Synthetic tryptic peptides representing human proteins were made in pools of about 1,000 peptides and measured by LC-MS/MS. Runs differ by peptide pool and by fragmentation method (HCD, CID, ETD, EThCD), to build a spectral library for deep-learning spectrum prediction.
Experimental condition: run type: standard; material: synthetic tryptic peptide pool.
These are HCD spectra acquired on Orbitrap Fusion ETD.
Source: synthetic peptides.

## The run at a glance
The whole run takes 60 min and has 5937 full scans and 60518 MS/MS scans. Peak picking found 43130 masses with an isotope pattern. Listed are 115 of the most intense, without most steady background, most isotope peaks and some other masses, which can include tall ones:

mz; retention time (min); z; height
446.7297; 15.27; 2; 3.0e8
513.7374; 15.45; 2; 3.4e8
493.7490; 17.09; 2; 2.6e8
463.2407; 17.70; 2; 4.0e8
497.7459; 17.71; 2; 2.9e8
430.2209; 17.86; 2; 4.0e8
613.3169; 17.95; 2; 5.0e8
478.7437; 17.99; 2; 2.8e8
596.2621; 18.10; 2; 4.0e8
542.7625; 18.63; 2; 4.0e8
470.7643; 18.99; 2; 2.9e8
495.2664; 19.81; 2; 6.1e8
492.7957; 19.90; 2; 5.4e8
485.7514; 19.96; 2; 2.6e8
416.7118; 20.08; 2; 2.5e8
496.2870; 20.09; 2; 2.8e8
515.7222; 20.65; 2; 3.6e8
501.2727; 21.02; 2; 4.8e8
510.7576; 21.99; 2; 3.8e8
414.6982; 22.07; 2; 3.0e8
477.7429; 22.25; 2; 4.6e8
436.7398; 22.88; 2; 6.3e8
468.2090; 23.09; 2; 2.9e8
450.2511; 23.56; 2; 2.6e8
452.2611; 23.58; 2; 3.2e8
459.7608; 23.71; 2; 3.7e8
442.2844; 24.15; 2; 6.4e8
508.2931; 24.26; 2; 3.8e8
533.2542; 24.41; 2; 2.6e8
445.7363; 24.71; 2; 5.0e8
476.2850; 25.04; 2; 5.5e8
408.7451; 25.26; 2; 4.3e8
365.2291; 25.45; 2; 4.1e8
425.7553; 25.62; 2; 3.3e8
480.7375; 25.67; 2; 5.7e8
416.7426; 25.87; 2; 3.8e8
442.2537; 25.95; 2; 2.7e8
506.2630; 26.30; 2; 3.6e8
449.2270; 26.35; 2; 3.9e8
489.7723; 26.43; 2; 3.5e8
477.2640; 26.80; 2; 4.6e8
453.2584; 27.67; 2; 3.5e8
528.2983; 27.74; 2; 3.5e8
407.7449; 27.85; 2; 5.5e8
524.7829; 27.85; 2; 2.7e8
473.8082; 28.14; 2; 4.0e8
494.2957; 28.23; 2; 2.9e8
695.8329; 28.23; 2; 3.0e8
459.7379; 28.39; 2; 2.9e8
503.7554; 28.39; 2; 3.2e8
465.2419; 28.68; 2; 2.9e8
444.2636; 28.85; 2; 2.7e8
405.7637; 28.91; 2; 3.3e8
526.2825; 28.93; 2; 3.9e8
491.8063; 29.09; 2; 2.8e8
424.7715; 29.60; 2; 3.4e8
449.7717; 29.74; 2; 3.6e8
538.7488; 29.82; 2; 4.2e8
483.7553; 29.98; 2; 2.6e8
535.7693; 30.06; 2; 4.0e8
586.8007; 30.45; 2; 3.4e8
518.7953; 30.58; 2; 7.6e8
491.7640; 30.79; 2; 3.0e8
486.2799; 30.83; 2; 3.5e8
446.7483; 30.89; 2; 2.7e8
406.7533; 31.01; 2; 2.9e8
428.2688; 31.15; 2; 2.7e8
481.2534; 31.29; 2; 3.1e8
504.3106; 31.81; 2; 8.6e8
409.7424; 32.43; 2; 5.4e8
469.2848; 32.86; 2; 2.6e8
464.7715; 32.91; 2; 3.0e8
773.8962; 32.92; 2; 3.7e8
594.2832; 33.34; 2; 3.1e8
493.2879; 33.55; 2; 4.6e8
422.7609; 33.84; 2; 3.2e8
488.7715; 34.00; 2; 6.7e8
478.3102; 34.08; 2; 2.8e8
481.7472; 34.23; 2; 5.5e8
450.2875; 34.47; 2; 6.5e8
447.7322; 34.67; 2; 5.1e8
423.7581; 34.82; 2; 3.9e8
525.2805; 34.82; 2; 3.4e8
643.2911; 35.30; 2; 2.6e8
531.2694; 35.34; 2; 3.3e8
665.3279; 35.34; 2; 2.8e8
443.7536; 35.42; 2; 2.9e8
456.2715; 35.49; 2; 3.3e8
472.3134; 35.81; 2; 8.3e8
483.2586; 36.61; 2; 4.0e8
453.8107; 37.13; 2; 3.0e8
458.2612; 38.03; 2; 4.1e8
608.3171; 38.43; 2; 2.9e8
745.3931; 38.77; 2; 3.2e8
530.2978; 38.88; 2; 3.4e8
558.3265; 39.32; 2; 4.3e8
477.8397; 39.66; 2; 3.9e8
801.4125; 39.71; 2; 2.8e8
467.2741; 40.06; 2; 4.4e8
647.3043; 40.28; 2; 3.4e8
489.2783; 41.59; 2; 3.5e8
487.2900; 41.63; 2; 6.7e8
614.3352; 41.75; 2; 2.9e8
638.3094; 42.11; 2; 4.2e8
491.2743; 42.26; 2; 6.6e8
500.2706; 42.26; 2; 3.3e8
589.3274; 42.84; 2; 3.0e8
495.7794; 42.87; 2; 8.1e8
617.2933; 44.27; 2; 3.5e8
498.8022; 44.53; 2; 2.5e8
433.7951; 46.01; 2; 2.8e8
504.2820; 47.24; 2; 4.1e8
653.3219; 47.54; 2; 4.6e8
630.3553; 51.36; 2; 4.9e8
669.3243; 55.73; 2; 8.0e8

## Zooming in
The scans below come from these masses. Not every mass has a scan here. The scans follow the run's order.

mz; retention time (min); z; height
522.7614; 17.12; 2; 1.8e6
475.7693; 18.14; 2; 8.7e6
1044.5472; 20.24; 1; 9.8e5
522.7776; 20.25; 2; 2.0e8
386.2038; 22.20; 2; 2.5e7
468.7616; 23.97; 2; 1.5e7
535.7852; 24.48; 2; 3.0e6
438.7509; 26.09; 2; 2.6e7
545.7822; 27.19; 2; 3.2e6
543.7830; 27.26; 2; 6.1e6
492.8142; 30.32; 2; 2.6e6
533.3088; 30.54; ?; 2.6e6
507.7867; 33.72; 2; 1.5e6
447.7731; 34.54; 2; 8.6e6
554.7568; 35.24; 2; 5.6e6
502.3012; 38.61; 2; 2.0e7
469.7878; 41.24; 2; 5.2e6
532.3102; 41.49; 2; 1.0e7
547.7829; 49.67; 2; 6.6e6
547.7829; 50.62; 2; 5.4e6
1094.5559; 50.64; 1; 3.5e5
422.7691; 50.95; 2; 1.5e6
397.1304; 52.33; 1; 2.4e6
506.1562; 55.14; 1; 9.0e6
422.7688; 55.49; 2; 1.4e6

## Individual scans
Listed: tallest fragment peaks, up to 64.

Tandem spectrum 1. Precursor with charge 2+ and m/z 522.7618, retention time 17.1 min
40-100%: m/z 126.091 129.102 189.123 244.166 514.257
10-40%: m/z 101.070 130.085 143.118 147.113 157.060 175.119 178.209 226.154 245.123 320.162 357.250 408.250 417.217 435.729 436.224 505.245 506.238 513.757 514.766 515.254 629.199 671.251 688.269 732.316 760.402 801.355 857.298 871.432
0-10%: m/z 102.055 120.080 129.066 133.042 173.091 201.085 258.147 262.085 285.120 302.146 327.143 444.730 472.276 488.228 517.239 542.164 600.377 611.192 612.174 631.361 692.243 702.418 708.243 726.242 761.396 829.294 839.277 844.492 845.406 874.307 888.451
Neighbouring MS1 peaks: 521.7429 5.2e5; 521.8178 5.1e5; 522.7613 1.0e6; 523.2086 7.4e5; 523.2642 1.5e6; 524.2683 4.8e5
First choice: (+42.01)-NQC(+57.02)KDLPK
Match probability: 0.90
Fragment ions:
ion	m/z
y1	147.113
y2	244.166
y3	357.250
y4	472.276
y5	600.377
y6	760.402
y7	888.451
y7 2+	444.730
b1	157.060
b2	285.120
b5	688.269
b6	801.355
y1-H2O	129.102
y1-NH3	130.085
y2-H2O	226.154
y7-NH3	871.432
y7-H2O 2+	435.729
y7-NH3 2+	436.224
b5-NH3	671.251
a1	129.066
p-H2O 2+	513.757
Imm-Q	101.070
Imm-C(cam)	133.042

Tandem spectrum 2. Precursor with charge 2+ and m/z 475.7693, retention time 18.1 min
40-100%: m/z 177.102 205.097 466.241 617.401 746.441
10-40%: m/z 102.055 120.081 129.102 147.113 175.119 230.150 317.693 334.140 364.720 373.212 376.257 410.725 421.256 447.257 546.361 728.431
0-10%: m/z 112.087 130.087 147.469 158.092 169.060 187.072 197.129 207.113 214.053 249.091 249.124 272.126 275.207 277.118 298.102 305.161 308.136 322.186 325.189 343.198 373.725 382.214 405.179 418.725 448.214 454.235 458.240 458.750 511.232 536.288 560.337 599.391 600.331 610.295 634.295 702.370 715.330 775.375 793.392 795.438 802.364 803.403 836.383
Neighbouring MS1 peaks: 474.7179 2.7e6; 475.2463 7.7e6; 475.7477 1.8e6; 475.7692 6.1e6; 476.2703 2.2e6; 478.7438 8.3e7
First choice: GFEAAVTKK
Match probability: 0.99
Fragment ions:
ion	m/z
y1	147.113
y2	275.207
y3	376.257
y5	546.361
y6	617.401
y7	746.441
y7 2+	373.725
y8 2+	447.257
b2	205.097
b3	334.140
b4	405.179
y1-H2O	129.102
y1-NH3	130.087
y6-H2O	599.391
y7-H2O	728.431
y7-H2O 2+	364.720
a2	177.102
TK internal	230.150
FE-CO internal	249.124
EAA internal	272.126
FE internal	277.118
AAVT internal	343.198
Imm-E	102.055
Imm-F	120.081

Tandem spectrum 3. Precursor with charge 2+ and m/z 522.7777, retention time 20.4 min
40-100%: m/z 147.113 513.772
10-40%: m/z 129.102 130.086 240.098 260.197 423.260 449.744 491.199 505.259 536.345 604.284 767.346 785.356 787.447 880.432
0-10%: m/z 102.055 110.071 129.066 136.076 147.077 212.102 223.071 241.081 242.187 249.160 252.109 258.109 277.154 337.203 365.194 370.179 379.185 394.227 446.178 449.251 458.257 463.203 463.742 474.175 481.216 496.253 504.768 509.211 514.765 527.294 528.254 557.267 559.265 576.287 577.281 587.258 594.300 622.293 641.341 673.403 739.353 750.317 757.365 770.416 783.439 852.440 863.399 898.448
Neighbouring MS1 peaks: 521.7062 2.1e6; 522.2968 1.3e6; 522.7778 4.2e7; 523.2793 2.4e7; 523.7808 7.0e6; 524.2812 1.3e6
First choice: EQNHLYLK
Match probability: 0.99
Fragment ions:
ion	m/z
y1	147.113
y2	260.197
y3	423.260
y4	536.345
y5	673.403
y5 2+	337.203
y6	787.447
y6 2+	394.227
y7 2+	458.257
b2	258.109
b4	509.211
b5	622.293
b6	785.356
b7	898.448
y1-H2O	129.102
y1-NH3	130.086
y2-H2O	242.187
y6-NH3	770.416
y7-NH3 2+	449.744
b2-H2O	240.098
b2-NH3	241.081
b4-H2O	491.199
b5-H2O	604.284
b6-H2O	767.346
b7-H2O	880.432
a1	102.055
a4	481.216
a5	594.300
a6	757.365
p-H2O 2+	513.772
LY-CO internal	249.160
NH internal	252.109
LY internal	277.154
NHL internal	365.194
HLYL internal	527.294
NHLY internal	528.254
Imm-H	110.071
Imm-Y	136.076

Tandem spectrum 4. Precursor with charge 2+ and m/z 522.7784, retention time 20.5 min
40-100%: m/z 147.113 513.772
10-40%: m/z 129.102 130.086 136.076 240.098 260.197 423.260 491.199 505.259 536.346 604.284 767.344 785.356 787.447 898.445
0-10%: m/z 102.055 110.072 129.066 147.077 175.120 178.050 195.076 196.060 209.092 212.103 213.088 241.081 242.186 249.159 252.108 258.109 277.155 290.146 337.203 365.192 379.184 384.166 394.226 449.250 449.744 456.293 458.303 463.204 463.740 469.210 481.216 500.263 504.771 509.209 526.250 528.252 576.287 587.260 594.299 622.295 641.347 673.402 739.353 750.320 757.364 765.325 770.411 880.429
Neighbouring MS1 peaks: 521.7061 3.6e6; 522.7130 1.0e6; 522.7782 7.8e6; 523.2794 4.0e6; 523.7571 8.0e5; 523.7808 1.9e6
Same precursor as scan 3 and at about the same time. Shared peaks include that scan's y1, y2, y3, y4, y5, y5 2+, y6 and y6 2+.
First choice: EQNHLYLK
Match probability: 0.99
Fragment ions:
ion	m/z
y1	147.113
y2	260.197
y3	423.260
y4	536.346
y5	673.402
y5 2+	337.203
y6	787.447
y6 2+	394.226
b2	258.109
b4	509.209
b5	622.295
b6	785.356
b7	898.445
y1-H2O	129.102
y1-NH3	130.086
y2-H2O	242.186
y6-NH3	770.411
y7-NH3 2+	449.744
b2-H2O	240.098
b2-NH3	241.081
b4-H2O	491.199
b5-H2O	604.284
b6-H2O	767.344
b7-H2O	880.429
a1	102.055
a4	481.216
a5	594.299
a6	757.364
p-H2O 2+	513.772
LY-CO internal	249.159
NH internal	252.108
LY internal	277.155
NHL internal	365.192
Imm-H	110.072
Imm-Y	136.076

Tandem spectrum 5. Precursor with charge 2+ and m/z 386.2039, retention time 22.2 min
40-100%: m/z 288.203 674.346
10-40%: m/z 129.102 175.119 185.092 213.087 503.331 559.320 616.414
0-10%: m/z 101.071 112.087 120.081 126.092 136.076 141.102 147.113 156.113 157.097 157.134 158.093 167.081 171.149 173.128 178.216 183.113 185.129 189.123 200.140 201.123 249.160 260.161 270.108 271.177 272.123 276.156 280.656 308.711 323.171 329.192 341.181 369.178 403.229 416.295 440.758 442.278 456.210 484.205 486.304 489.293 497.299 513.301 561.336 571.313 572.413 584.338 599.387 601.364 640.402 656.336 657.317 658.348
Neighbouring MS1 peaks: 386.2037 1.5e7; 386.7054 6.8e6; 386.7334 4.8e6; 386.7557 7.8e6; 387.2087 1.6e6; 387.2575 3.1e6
First choice: (+42.01)-ASPADLR
Match probability: 0.85
Fragment ions:
ion	m/z
y1	175.119
y2	288.203
y3	403.229
y5	571.313
y6	658.348
b4	369.178
b5	484.205
y1-NH3	158.093
y2-NH3	271.177
a4	341.181
a5	456.210
Imm-R-NH3	112.087

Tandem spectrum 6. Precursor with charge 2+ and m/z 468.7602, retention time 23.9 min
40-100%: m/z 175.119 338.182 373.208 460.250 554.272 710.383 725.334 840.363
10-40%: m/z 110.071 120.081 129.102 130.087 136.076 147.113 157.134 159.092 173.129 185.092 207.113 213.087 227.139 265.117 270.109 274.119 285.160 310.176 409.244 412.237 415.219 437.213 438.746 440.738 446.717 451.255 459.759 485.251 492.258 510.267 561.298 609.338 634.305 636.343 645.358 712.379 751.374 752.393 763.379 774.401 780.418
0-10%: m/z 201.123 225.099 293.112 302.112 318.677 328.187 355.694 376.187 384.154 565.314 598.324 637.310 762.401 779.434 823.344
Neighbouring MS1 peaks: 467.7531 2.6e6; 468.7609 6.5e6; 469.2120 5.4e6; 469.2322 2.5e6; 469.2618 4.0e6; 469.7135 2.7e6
First choice: (+42.01)-AITVHPEK
Match probability: 0.85
Fragment ions:
ion	m/z
y1	147.113
y3	373.208
y4	510.267
y5	609.338
y6	710.383
y6 2+	355.694
y7 2+	412.237
b2	227.139
b3	328.187
y1-H2O	129.102
y1-NH3	130.087
y4-H2O	492.258
b3-H2O	310.176
b4-H2O	409.244
p-H2O 2+	459.759
p-NH3 2+	460.250
TVH internal	338.182
Imm-H	110.071

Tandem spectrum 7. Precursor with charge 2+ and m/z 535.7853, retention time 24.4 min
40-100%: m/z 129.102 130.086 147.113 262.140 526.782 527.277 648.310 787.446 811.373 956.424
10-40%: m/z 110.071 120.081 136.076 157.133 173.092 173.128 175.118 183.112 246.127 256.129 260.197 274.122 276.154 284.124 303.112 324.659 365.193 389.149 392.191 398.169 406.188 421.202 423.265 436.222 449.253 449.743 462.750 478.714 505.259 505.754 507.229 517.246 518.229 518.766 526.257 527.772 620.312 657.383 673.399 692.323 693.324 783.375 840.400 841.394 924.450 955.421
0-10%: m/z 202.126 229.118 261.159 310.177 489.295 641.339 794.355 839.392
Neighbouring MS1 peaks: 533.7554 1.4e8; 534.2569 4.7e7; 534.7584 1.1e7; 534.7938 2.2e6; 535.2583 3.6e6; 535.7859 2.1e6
Compared with scan 4, the neutral mass is about 26.01 Da heavier. Shared peaks include scan 4's y1, y2, y5 and y6. Shifted by that mass: that scan's b2 to 284.124, b5 to 648.310, b6 to 811.373, b7 to 924.450.
First choice: (+26.02)-EQNHLYLK
Match probability: 0.85
Fragment ions:
ion	m/z
y1	147.113
y2	260.197
y5	673.399
y6	787.446
b2	284.124
b3	398.169
b5	648.310
b5 2+	324.659
b6	811.373
b6 2+	406.188
b7	924.450
y1-H2O	129.102
y1-NH3	130.086
y7-NH3 2+	449.743
a2	256.129
a5	620.312
a6	783.375
p-H2O 2+	526.782
NHL internal	365.193
Imm-H	110.071
Imm-Y	136.076

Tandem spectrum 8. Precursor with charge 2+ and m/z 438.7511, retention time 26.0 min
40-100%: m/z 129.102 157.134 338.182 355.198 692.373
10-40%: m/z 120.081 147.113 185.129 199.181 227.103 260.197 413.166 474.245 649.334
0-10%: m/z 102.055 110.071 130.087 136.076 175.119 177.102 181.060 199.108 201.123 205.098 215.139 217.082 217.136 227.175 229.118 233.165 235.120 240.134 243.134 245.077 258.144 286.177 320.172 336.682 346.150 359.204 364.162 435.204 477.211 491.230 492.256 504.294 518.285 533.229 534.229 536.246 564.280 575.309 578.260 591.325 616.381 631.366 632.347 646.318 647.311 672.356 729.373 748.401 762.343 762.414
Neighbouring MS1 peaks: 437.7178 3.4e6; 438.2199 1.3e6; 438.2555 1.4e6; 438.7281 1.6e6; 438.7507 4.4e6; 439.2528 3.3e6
First choice: AITVHPE(-18.01)K
Match probability: 0.90
Fragment ions:
ion	m/z
y1	147.113
y2	258.144
y3	355.198
y4	492.256
y5	591.325
y6	692.373
b2	185.129
b3	286.177
y1-H2O	129.102
y1-NH3	130.087
y2-H2O	240.134
y4-H2O	474.245
b5-H2O	504.294
a2	157.134
TV internal	201.123
IT internal	215.139
HP internal	235.120
TVH-H2O internal	320.172
TVH internal	338.182
HPE(-18.01) internal	346.150
Imm-H	110.071

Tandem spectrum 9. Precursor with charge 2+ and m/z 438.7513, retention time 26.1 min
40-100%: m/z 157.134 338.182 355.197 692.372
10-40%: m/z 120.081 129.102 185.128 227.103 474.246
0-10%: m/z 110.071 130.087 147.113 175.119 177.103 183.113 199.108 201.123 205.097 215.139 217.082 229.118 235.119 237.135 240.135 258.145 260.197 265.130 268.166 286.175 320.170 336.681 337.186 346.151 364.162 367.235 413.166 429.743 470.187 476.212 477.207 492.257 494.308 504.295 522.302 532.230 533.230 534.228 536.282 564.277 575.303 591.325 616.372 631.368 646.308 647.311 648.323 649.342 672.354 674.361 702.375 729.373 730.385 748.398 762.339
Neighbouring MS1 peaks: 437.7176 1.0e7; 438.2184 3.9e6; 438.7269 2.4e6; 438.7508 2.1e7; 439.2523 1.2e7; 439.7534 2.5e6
Same precursor as scan 8 and at about the same time. The peaks in common include scan 8's b2, b3, y1, y2, y3, y4, y5 and y6.
First choice: AITVHPE(-18.01)K
Match probability: 0.90
Fragment ions:
ion	m/z
y1	147.113
y2	258.145
y3	355.197
y4	492.257
y5	591.325
y6	692.372
b2	185.128
b3	286.175
b5	522.302
b7	730.385
y1-H2O	129.102
y1-NH3	130.087
y2-H2O	240.135
y3-H2O	337.186
y4-H2O	474.246
y6-H2O	674.361
b3-H2O	268.166
b4-H2O	367.235
b5-H2O	504.295
a2	157.134
a5	494.308
p-H2O 2+	429.743
TV-H2O internal	183.113
TV internal	201.123
IT internal	215.139
HP internal	235.119
VH internal	237.135
TVH-H2O internal	320.170
TVH internal	338.182
HPE(-18.01) internal	346.151
Imm-H	110.071

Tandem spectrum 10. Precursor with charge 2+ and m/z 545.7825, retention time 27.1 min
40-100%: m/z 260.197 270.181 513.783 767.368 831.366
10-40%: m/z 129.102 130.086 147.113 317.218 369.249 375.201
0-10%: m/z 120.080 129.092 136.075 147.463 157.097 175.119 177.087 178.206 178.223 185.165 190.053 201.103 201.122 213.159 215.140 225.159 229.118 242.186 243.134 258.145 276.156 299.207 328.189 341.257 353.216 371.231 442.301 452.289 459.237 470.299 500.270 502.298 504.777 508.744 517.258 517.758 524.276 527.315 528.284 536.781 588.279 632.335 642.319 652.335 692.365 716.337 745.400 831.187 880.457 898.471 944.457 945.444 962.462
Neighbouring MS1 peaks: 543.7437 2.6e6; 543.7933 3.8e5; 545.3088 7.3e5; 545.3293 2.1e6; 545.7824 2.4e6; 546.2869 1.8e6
First choice: (+42.01)-M(+15.99)RLEQDLK
Match probability: 0.85
Fragment ions:
ion	m/z
y1	147.113
y2	260.197
y5	632.335
y6	745.400
b1	190.053
b3	459.237
b4	588.279
b5	716.337
b6	831.366
b7	944.457
y1-H2O	129.102
y1-NH3	130.086
y2-H2O	242.186
b6-CH4SO	767.368
b7-CH4SO	880.457
p-CH4SO 2+	513.783
p-H2O 2+	536.781

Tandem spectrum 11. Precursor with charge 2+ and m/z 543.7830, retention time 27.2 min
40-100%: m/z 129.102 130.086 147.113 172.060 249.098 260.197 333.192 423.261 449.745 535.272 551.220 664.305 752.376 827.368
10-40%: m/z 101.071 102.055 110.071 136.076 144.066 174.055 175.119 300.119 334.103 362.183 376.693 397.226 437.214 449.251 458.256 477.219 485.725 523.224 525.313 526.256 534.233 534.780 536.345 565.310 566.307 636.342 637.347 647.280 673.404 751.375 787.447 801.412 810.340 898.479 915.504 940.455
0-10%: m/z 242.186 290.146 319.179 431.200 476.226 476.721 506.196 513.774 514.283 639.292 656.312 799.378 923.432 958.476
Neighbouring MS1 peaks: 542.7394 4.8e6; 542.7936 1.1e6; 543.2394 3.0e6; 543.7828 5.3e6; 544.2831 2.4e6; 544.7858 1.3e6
Relative to scan 4, the neutral mass is about 42.01 Da heavier. The peaks in common include scan 4's y1, y2, y3, y4, y5 and y6. Shifted by that mass: scan 4's b2 to 300.119, b4 to 551.220, b5 to 664.305, b6 to 827.368, b7 to 940.455.
First choice: (+42.01)-EQNHLYLK
Match probability: 0.90
Fragment ions:
ion	m/z
y1	147.113
y2	260.197
y3	423.261
y4	536.345
y5	673.404
y6	787.447
y7	915.504
y7 2+	458.256
b1	172.060
b2	300.119
b4	551.220
b5	664.305
b6	827.368
b7	940.455
y1-H2O	129.102
y1-NH3	130.086
y2-H2O	242.186
y7-NH3	898.479
y7-NH3 2+	449.745
b5-NH3	647.280
b6-NH3	810.340
b7-NH3	923.432
a1	144.066
a4	523.224
a6	799.378
p-H2O 2+	534.780
p-NH3 2+	535.272
Imm-Q	101.071
Imm-E	102.055
Imm-H	110.071
Imm-Y	136.076

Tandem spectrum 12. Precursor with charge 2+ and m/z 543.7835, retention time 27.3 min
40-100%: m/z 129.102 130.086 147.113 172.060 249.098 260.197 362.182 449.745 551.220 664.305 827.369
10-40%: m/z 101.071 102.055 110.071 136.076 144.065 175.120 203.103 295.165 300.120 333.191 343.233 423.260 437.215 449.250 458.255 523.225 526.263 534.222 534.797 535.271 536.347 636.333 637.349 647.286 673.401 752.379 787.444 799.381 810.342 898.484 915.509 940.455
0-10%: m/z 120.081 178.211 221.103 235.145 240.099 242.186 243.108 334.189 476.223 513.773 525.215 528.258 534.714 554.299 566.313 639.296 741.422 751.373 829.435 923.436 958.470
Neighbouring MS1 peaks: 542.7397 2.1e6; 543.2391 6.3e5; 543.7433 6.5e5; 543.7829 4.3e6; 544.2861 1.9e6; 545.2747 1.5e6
Same precursor as scan 11 and at about the same time. Recurring here: that scan's y1, y2, y3, y4, y5, y6, y7 and y7 2+.
First choice: (+42.01)-EQNHLYLK
Match probability: 0.90
Fragment ions:
ion	m/z
y1	147.113
y2	260.197
y3	423.260
y4	536.347
y5	673.401
y6	787.444
y7	915.509
y7 2+	458.255
b1	172.060
b2	300.120
b4	551.220
b5	664.305
b6	827.369
b7	940.455
y1-H2O	129.102
y1-NH3	130.086
y2-H2O	242.186
y7-NH3	898.484
y7-NH3 2+	449.745
b6-NH3	810.342
a1	144.065
a4	523.225
p-NH3 2+	535.271
QN internal	243.108
NHLY internal	528.258
Imm-Q	101.071
Imm-E	102.055
Imm-H	110.071
Imm-Y	136.076

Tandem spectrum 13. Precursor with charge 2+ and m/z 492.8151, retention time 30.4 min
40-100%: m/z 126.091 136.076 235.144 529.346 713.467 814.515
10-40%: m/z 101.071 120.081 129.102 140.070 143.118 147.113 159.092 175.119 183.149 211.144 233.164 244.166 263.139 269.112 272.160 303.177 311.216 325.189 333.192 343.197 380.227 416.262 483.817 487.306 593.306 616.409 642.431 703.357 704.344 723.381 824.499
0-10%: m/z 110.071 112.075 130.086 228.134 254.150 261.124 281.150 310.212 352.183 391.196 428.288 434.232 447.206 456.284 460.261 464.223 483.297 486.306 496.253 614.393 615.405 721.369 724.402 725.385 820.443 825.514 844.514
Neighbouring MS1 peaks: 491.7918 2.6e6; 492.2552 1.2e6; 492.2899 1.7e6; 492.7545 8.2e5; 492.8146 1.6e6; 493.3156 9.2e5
First choice: (+42.01)-KTAILIQR
Match probability: 0.85
Fragment ions:
ion	m/z
y1	175.119
y2	303.177
y3	416.262
y4	529.346
y5	642.431
y6	713.467
y7	814.515
b2	272.160
b3	343.197
b4	456.284
b2-H2O	254.150
b3-H2O	325.189
a1	143.118
a2	244.166
a4	428.288
Imm-Q	101.071

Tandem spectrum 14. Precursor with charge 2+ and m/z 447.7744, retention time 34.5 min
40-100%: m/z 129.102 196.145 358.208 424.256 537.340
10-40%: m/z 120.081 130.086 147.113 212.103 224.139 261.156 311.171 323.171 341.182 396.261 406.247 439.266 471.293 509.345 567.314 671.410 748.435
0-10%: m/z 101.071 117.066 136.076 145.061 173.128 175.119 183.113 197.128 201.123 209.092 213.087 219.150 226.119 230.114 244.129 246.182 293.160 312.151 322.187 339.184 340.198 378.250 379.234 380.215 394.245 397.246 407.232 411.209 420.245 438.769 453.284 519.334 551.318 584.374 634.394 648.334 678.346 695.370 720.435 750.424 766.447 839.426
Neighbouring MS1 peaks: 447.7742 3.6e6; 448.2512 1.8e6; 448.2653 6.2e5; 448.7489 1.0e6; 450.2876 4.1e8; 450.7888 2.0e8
First choice: none found

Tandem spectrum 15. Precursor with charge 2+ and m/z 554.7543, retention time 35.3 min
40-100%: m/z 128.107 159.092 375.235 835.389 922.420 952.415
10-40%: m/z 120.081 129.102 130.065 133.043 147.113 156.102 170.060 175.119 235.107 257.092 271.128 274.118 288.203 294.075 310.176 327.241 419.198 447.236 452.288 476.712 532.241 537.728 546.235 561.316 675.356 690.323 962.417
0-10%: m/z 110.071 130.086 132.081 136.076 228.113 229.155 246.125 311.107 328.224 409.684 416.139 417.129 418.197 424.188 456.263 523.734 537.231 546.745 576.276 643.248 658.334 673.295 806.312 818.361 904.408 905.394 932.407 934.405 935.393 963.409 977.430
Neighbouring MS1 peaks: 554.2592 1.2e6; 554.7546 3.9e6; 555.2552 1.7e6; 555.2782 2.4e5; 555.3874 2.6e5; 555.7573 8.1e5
First choice: WSC(+57.02)NWSLR
Match probability: 0.99
Fragment ions:
ion	m/z
y1	175.119
y2	288.203
y3	375.235
y4	561.316
y5	675.356
y6	835.389
y6 2+	418.197
y7	922.420
b2	274.118
y5-NH3	658.334
y6-NH3	818.361
y6-NH3 2+	409.684
y7-H2O	904.408
y7-NH3	905.394
b3-H2O	416.139
a2	246.125
p-NH3 2+	546.235
Imm-C(cam)	133.043
Imm-W	159.092

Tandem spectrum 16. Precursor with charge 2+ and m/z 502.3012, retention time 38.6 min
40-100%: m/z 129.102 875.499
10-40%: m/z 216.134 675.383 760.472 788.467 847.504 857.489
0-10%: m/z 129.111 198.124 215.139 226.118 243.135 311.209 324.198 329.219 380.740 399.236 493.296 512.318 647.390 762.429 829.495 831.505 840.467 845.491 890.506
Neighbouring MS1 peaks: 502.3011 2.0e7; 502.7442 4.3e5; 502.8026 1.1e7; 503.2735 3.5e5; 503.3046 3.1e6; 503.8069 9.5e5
First choice: no reliable match

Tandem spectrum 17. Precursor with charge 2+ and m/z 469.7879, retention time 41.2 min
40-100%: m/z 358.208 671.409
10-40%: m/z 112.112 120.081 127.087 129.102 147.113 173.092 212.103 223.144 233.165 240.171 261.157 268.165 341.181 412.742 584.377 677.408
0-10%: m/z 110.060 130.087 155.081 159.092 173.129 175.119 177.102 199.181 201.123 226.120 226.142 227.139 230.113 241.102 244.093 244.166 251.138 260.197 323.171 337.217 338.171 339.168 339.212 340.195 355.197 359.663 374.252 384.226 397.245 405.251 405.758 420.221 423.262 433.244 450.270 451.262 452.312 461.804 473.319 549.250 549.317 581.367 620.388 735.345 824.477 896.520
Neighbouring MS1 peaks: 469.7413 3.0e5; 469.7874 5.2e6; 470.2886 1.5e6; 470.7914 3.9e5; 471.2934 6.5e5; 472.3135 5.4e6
First choice: (+26.02)-QLSLLPNK
Match probability: 0.85
Fragment ions:
ion	m/z
y1	147.113
y2	261.157
y3	358.208
y5	584.377
y6	671.409
b1	155.081
b2	268.165
b3	355.197
b5	581.367
y1-H2O	129.102
y1-NH3	130.087
y3-NH3	341.181
b2-NH3	251.138
b3-NH3	338.171
b4-H2O	450.270
a1	127.087
a2	240.171
LS-CO internal	173.129
LS internal	201.123
PN internal	212.103

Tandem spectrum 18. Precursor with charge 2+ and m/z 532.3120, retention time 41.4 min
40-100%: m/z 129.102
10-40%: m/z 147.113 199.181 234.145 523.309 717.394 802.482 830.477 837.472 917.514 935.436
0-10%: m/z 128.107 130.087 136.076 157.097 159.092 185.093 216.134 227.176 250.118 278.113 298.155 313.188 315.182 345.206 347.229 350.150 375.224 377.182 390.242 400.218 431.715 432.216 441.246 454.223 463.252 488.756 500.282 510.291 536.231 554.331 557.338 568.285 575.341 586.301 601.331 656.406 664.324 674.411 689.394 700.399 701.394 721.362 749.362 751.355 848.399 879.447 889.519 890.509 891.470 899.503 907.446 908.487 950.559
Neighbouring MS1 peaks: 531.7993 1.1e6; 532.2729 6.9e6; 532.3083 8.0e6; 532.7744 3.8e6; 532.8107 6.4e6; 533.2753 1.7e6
First choice: (+42.01)-LERLYLSK
Match probability: 0.85
Fragment ions:
ion	m/z
y1	147.113
y2	234.145
y3	347.229
y4	510.291
y6 2+	390.242
b3	441.246
b4	554.331
b5	717.394
b6	830.477
b7	917.514
y1-H2O	129.102
y1-NH3	130.087
y2-H2O	216.134
y7-H2O	890.509
b7-H2O	899.503
a1	128.107
a5	689.394
a6	802.482
a7	889.519
p-H2O 2+	523.309
Imm-Y	136.076

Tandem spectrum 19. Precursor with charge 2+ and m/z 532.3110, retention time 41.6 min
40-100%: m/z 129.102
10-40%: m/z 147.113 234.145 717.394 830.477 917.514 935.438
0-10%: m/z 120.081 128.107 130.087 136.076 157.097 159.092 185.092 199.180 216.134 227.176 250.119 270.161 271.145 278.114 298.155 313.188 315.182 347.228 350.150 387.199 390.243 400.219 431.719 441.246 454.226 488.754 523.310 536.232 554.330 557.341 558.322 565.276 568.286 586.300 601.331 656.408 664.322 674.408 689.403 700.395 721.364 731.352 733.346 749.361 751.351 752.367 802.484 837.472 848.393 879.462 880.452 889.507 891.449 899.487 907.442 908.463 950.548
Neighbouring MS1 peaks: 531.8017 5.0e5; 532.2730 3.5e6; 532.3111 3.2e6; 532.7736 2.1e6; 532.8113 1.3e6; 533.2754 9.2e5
Same precursor as scan 18 and at about the same time. Shared peaks include scan 18's b4, b5, b6, b7, y1, y2, y3 and y6 2+.
First choice: (+42.01)-LERLYLSK
Match probability: 0.80
Fragment ions:
ion	m/z
y1	147.113
y2	234.145
y3	347.228
y6 2+	390.243
b3	441.246
b4	554.330
b5	717.394
b6	830.477
b7	917.514
y1-H2O	129.102
y1-NH3	130.087
y2-H2O	216.134
a1	128.107
a5	689.403
a6	802.484
p-H2O 2+	523.310
Imm-Y	136.076

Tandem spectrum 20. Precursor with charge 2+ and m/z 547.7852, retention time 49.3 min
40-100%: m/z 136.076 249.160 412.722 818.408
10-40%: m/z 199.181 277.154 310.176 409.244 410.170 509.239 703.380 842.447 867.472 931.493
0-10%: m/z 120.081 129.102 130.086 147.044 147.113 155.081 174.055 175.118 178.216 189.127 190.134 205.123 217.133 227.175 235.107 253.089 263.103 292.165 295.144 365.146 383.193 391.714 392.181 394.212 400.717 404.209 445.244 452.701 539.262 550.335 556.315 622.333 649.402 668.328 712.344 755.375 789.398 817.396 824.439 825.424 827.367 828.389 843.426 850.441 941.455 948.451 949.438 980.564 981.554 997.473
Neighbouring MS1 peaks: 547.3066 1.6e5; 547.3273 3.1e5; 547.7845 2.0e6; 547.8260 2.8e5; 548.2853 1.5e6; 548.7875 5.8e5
First choice: YLDFFVYK
Match probability: 0.90
Fragment ions:
ion	m/z
y1	147.113
y2	310.176
y3	409.244
y4	556.315
y5	703.380
y6	818.408
y7	931.493
b2	277.154
b3	392.181
b7	948.451
y1-H2O	129.102
y1-NH3	130.086
y2-H2O	292.165
a2	249.160
DF-CO internal	235.107
DF internal	263.103
FF internal	295.144
FFV internal	394.212
DFF internal	410.170
DFFV internal	509.239
Imm-F	120.081
Imm-Y	136.076

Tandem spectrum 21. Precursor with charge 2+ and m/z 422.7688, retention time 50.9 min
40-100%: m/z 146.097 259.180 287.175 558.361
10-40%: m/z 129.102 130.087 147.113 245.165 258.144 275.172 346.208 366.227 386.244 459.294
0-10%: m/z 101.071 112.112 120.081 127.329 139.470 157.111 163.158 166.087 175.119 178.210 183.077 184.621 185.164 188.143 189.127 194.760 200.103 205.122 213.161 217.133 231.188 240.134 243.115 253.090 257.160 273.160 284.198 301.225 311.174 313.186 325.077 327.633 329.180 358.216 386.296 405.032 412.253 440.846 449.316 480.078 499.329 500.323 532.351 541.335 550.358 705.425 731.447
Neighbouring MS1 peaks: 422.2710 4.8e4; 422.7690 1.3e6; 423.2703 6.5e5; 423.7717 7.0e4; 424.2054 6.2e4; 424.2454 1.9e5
First choice: (+26.02)-LFVIAQK
Match probability: 0.70
Fragment ions:
ion	m/z
y1	147.113
y2	275.172
y3	346.208
y4	459.294
y5	558.361
y6	705.425
b2	287.175
b3	386.244
b4	499.329
y1-H2O	129.102
y1-NH3	130.087
y2-H2O	257.160
y2-NH3	258.144
y3-NH3	329.180
y5-NH3	541.335
a1	112.112
a2	259.180
VI-CO internal	185.164
AQ internal	200.103
VI internal	213.161
VIA internal	284.198
IAQ internal	313.186
VIAQ internal	412.253
Imm-Q	101.071
Imm-F	120.081

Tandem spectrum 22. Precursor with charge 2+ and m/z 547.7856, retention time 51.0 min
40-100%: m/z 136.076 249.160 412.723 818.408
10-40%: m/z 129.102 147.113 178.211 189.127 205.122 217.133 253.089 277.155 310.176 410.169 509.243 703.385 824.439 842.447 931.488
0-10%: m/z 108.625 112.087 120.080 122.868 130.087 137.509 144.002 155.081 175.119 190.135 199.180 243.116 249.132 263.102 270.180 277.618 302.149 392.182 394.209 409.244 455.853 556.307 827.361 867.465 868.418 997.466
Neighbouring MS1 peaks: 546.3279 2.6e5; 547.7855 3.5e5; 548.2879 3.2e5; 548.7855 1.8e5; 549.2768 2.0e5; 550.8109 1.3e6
Same precursor as scan 20, but 2 min later. The peaks in common include scan 20's b3, y1, y2, y3, y4, y5, y6 and y7.
First choice: YLDFFVYK
Match probability: 0.90
Fragment ions:
ion	m/z
y1	147.113
y2	310.176
y3	409.244
y4	556.307
y5	703.385
y6	818.408
y7	931.488
b2	277.155
b3	392.182
y1-H2O	129.102
y1-NH3	130.087
a2	249.160
DF internal	263.102
DFF internal	410.169
DFFV internal	509.243
Imm-F	120.080
Imm-Y	136.076

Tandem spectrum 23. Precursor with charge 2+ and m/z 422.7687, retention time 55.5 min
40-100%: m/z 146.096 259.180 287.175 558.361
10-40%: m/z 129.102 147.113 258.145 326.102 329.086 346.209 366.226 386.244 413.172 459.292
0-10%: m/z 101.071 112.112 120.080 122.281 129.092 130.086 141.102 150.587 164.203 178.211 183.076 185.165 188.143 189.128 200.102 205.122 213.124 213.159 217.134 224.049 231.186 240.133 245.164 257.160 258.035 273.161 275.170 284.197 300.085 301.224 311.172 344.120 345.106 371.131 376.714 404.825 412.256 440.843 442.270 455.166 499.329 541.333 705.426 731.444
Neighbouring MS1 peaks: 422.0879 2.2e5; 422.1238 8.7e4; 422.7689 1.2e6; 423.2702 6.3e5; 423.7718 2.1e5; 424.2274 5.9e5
First choice: (+26.02)-LFVIAQK
Match probability: 0.70
Fragment ions:
ion	m/z
y1	147.113
y2	275.170
y3	346.209
y4	459.292
y5	558.361
y6	705.426
b2	287.175
b3	386.244
b4	499.329
y1-H2O	129.102
y1-NH3	130.086
y2-H2O	257.160
y2-NH3	258.145
y4-NH3	442.270
y5-NH3	541.333
a1	112.112
a2	259.180
VI-CO internal	185.165
AQ internal	200.102
VI internal	213.159
VIA internal	284.197
VIAQ internal	412.256
Imm-Q	101.071
Imm-F	120.080

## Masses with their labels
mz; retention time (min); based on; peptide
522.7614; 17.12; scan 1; (+42.01)-NQC(+57.02)KDLPK
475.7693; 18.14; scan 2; GFEAAVTKK
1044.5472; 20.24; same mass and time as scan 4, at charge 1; EQNHLYLK
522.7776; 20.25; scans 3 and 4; EQNHLYLK
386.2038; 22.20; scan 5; (+42.01)-ASPADLR
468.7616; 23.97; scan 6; (+42.01)-AITVHPEK
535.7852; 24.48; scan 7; (+26.02)-EQNHLYLK
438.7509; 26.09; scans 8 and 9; AITVHPE(-18.01)K
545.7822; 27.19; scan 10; (+42.01)-M(+15.99)RLEQDLK
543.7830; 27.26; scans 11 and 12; (+42.01)-EQNHLYLK
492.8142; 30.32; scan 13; (+42.01)-KTAILIQR
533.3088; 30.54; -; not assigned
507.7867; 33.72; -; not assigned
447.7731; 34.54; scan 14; not assigned
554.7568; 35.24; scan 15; WSC(+57.02)NWSLR
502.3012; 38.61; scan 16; not assigned
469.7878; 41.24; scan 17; (+26.02)-QLSLLPNK
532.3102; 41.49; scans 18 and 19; (+42.01)-LERLYLSK
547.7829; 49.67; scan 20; YLDFFVYK
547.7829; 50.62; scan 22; YLDFFVYK
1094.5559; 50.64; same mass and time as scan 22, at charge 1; YLDFFVYK
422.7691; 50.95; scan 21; (+26.02)-LFVIAQK (uncertain)
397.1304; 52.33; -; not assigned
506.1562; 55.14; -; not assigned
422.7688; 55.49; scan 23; (+26.02)-LFVIAQK (uncertain)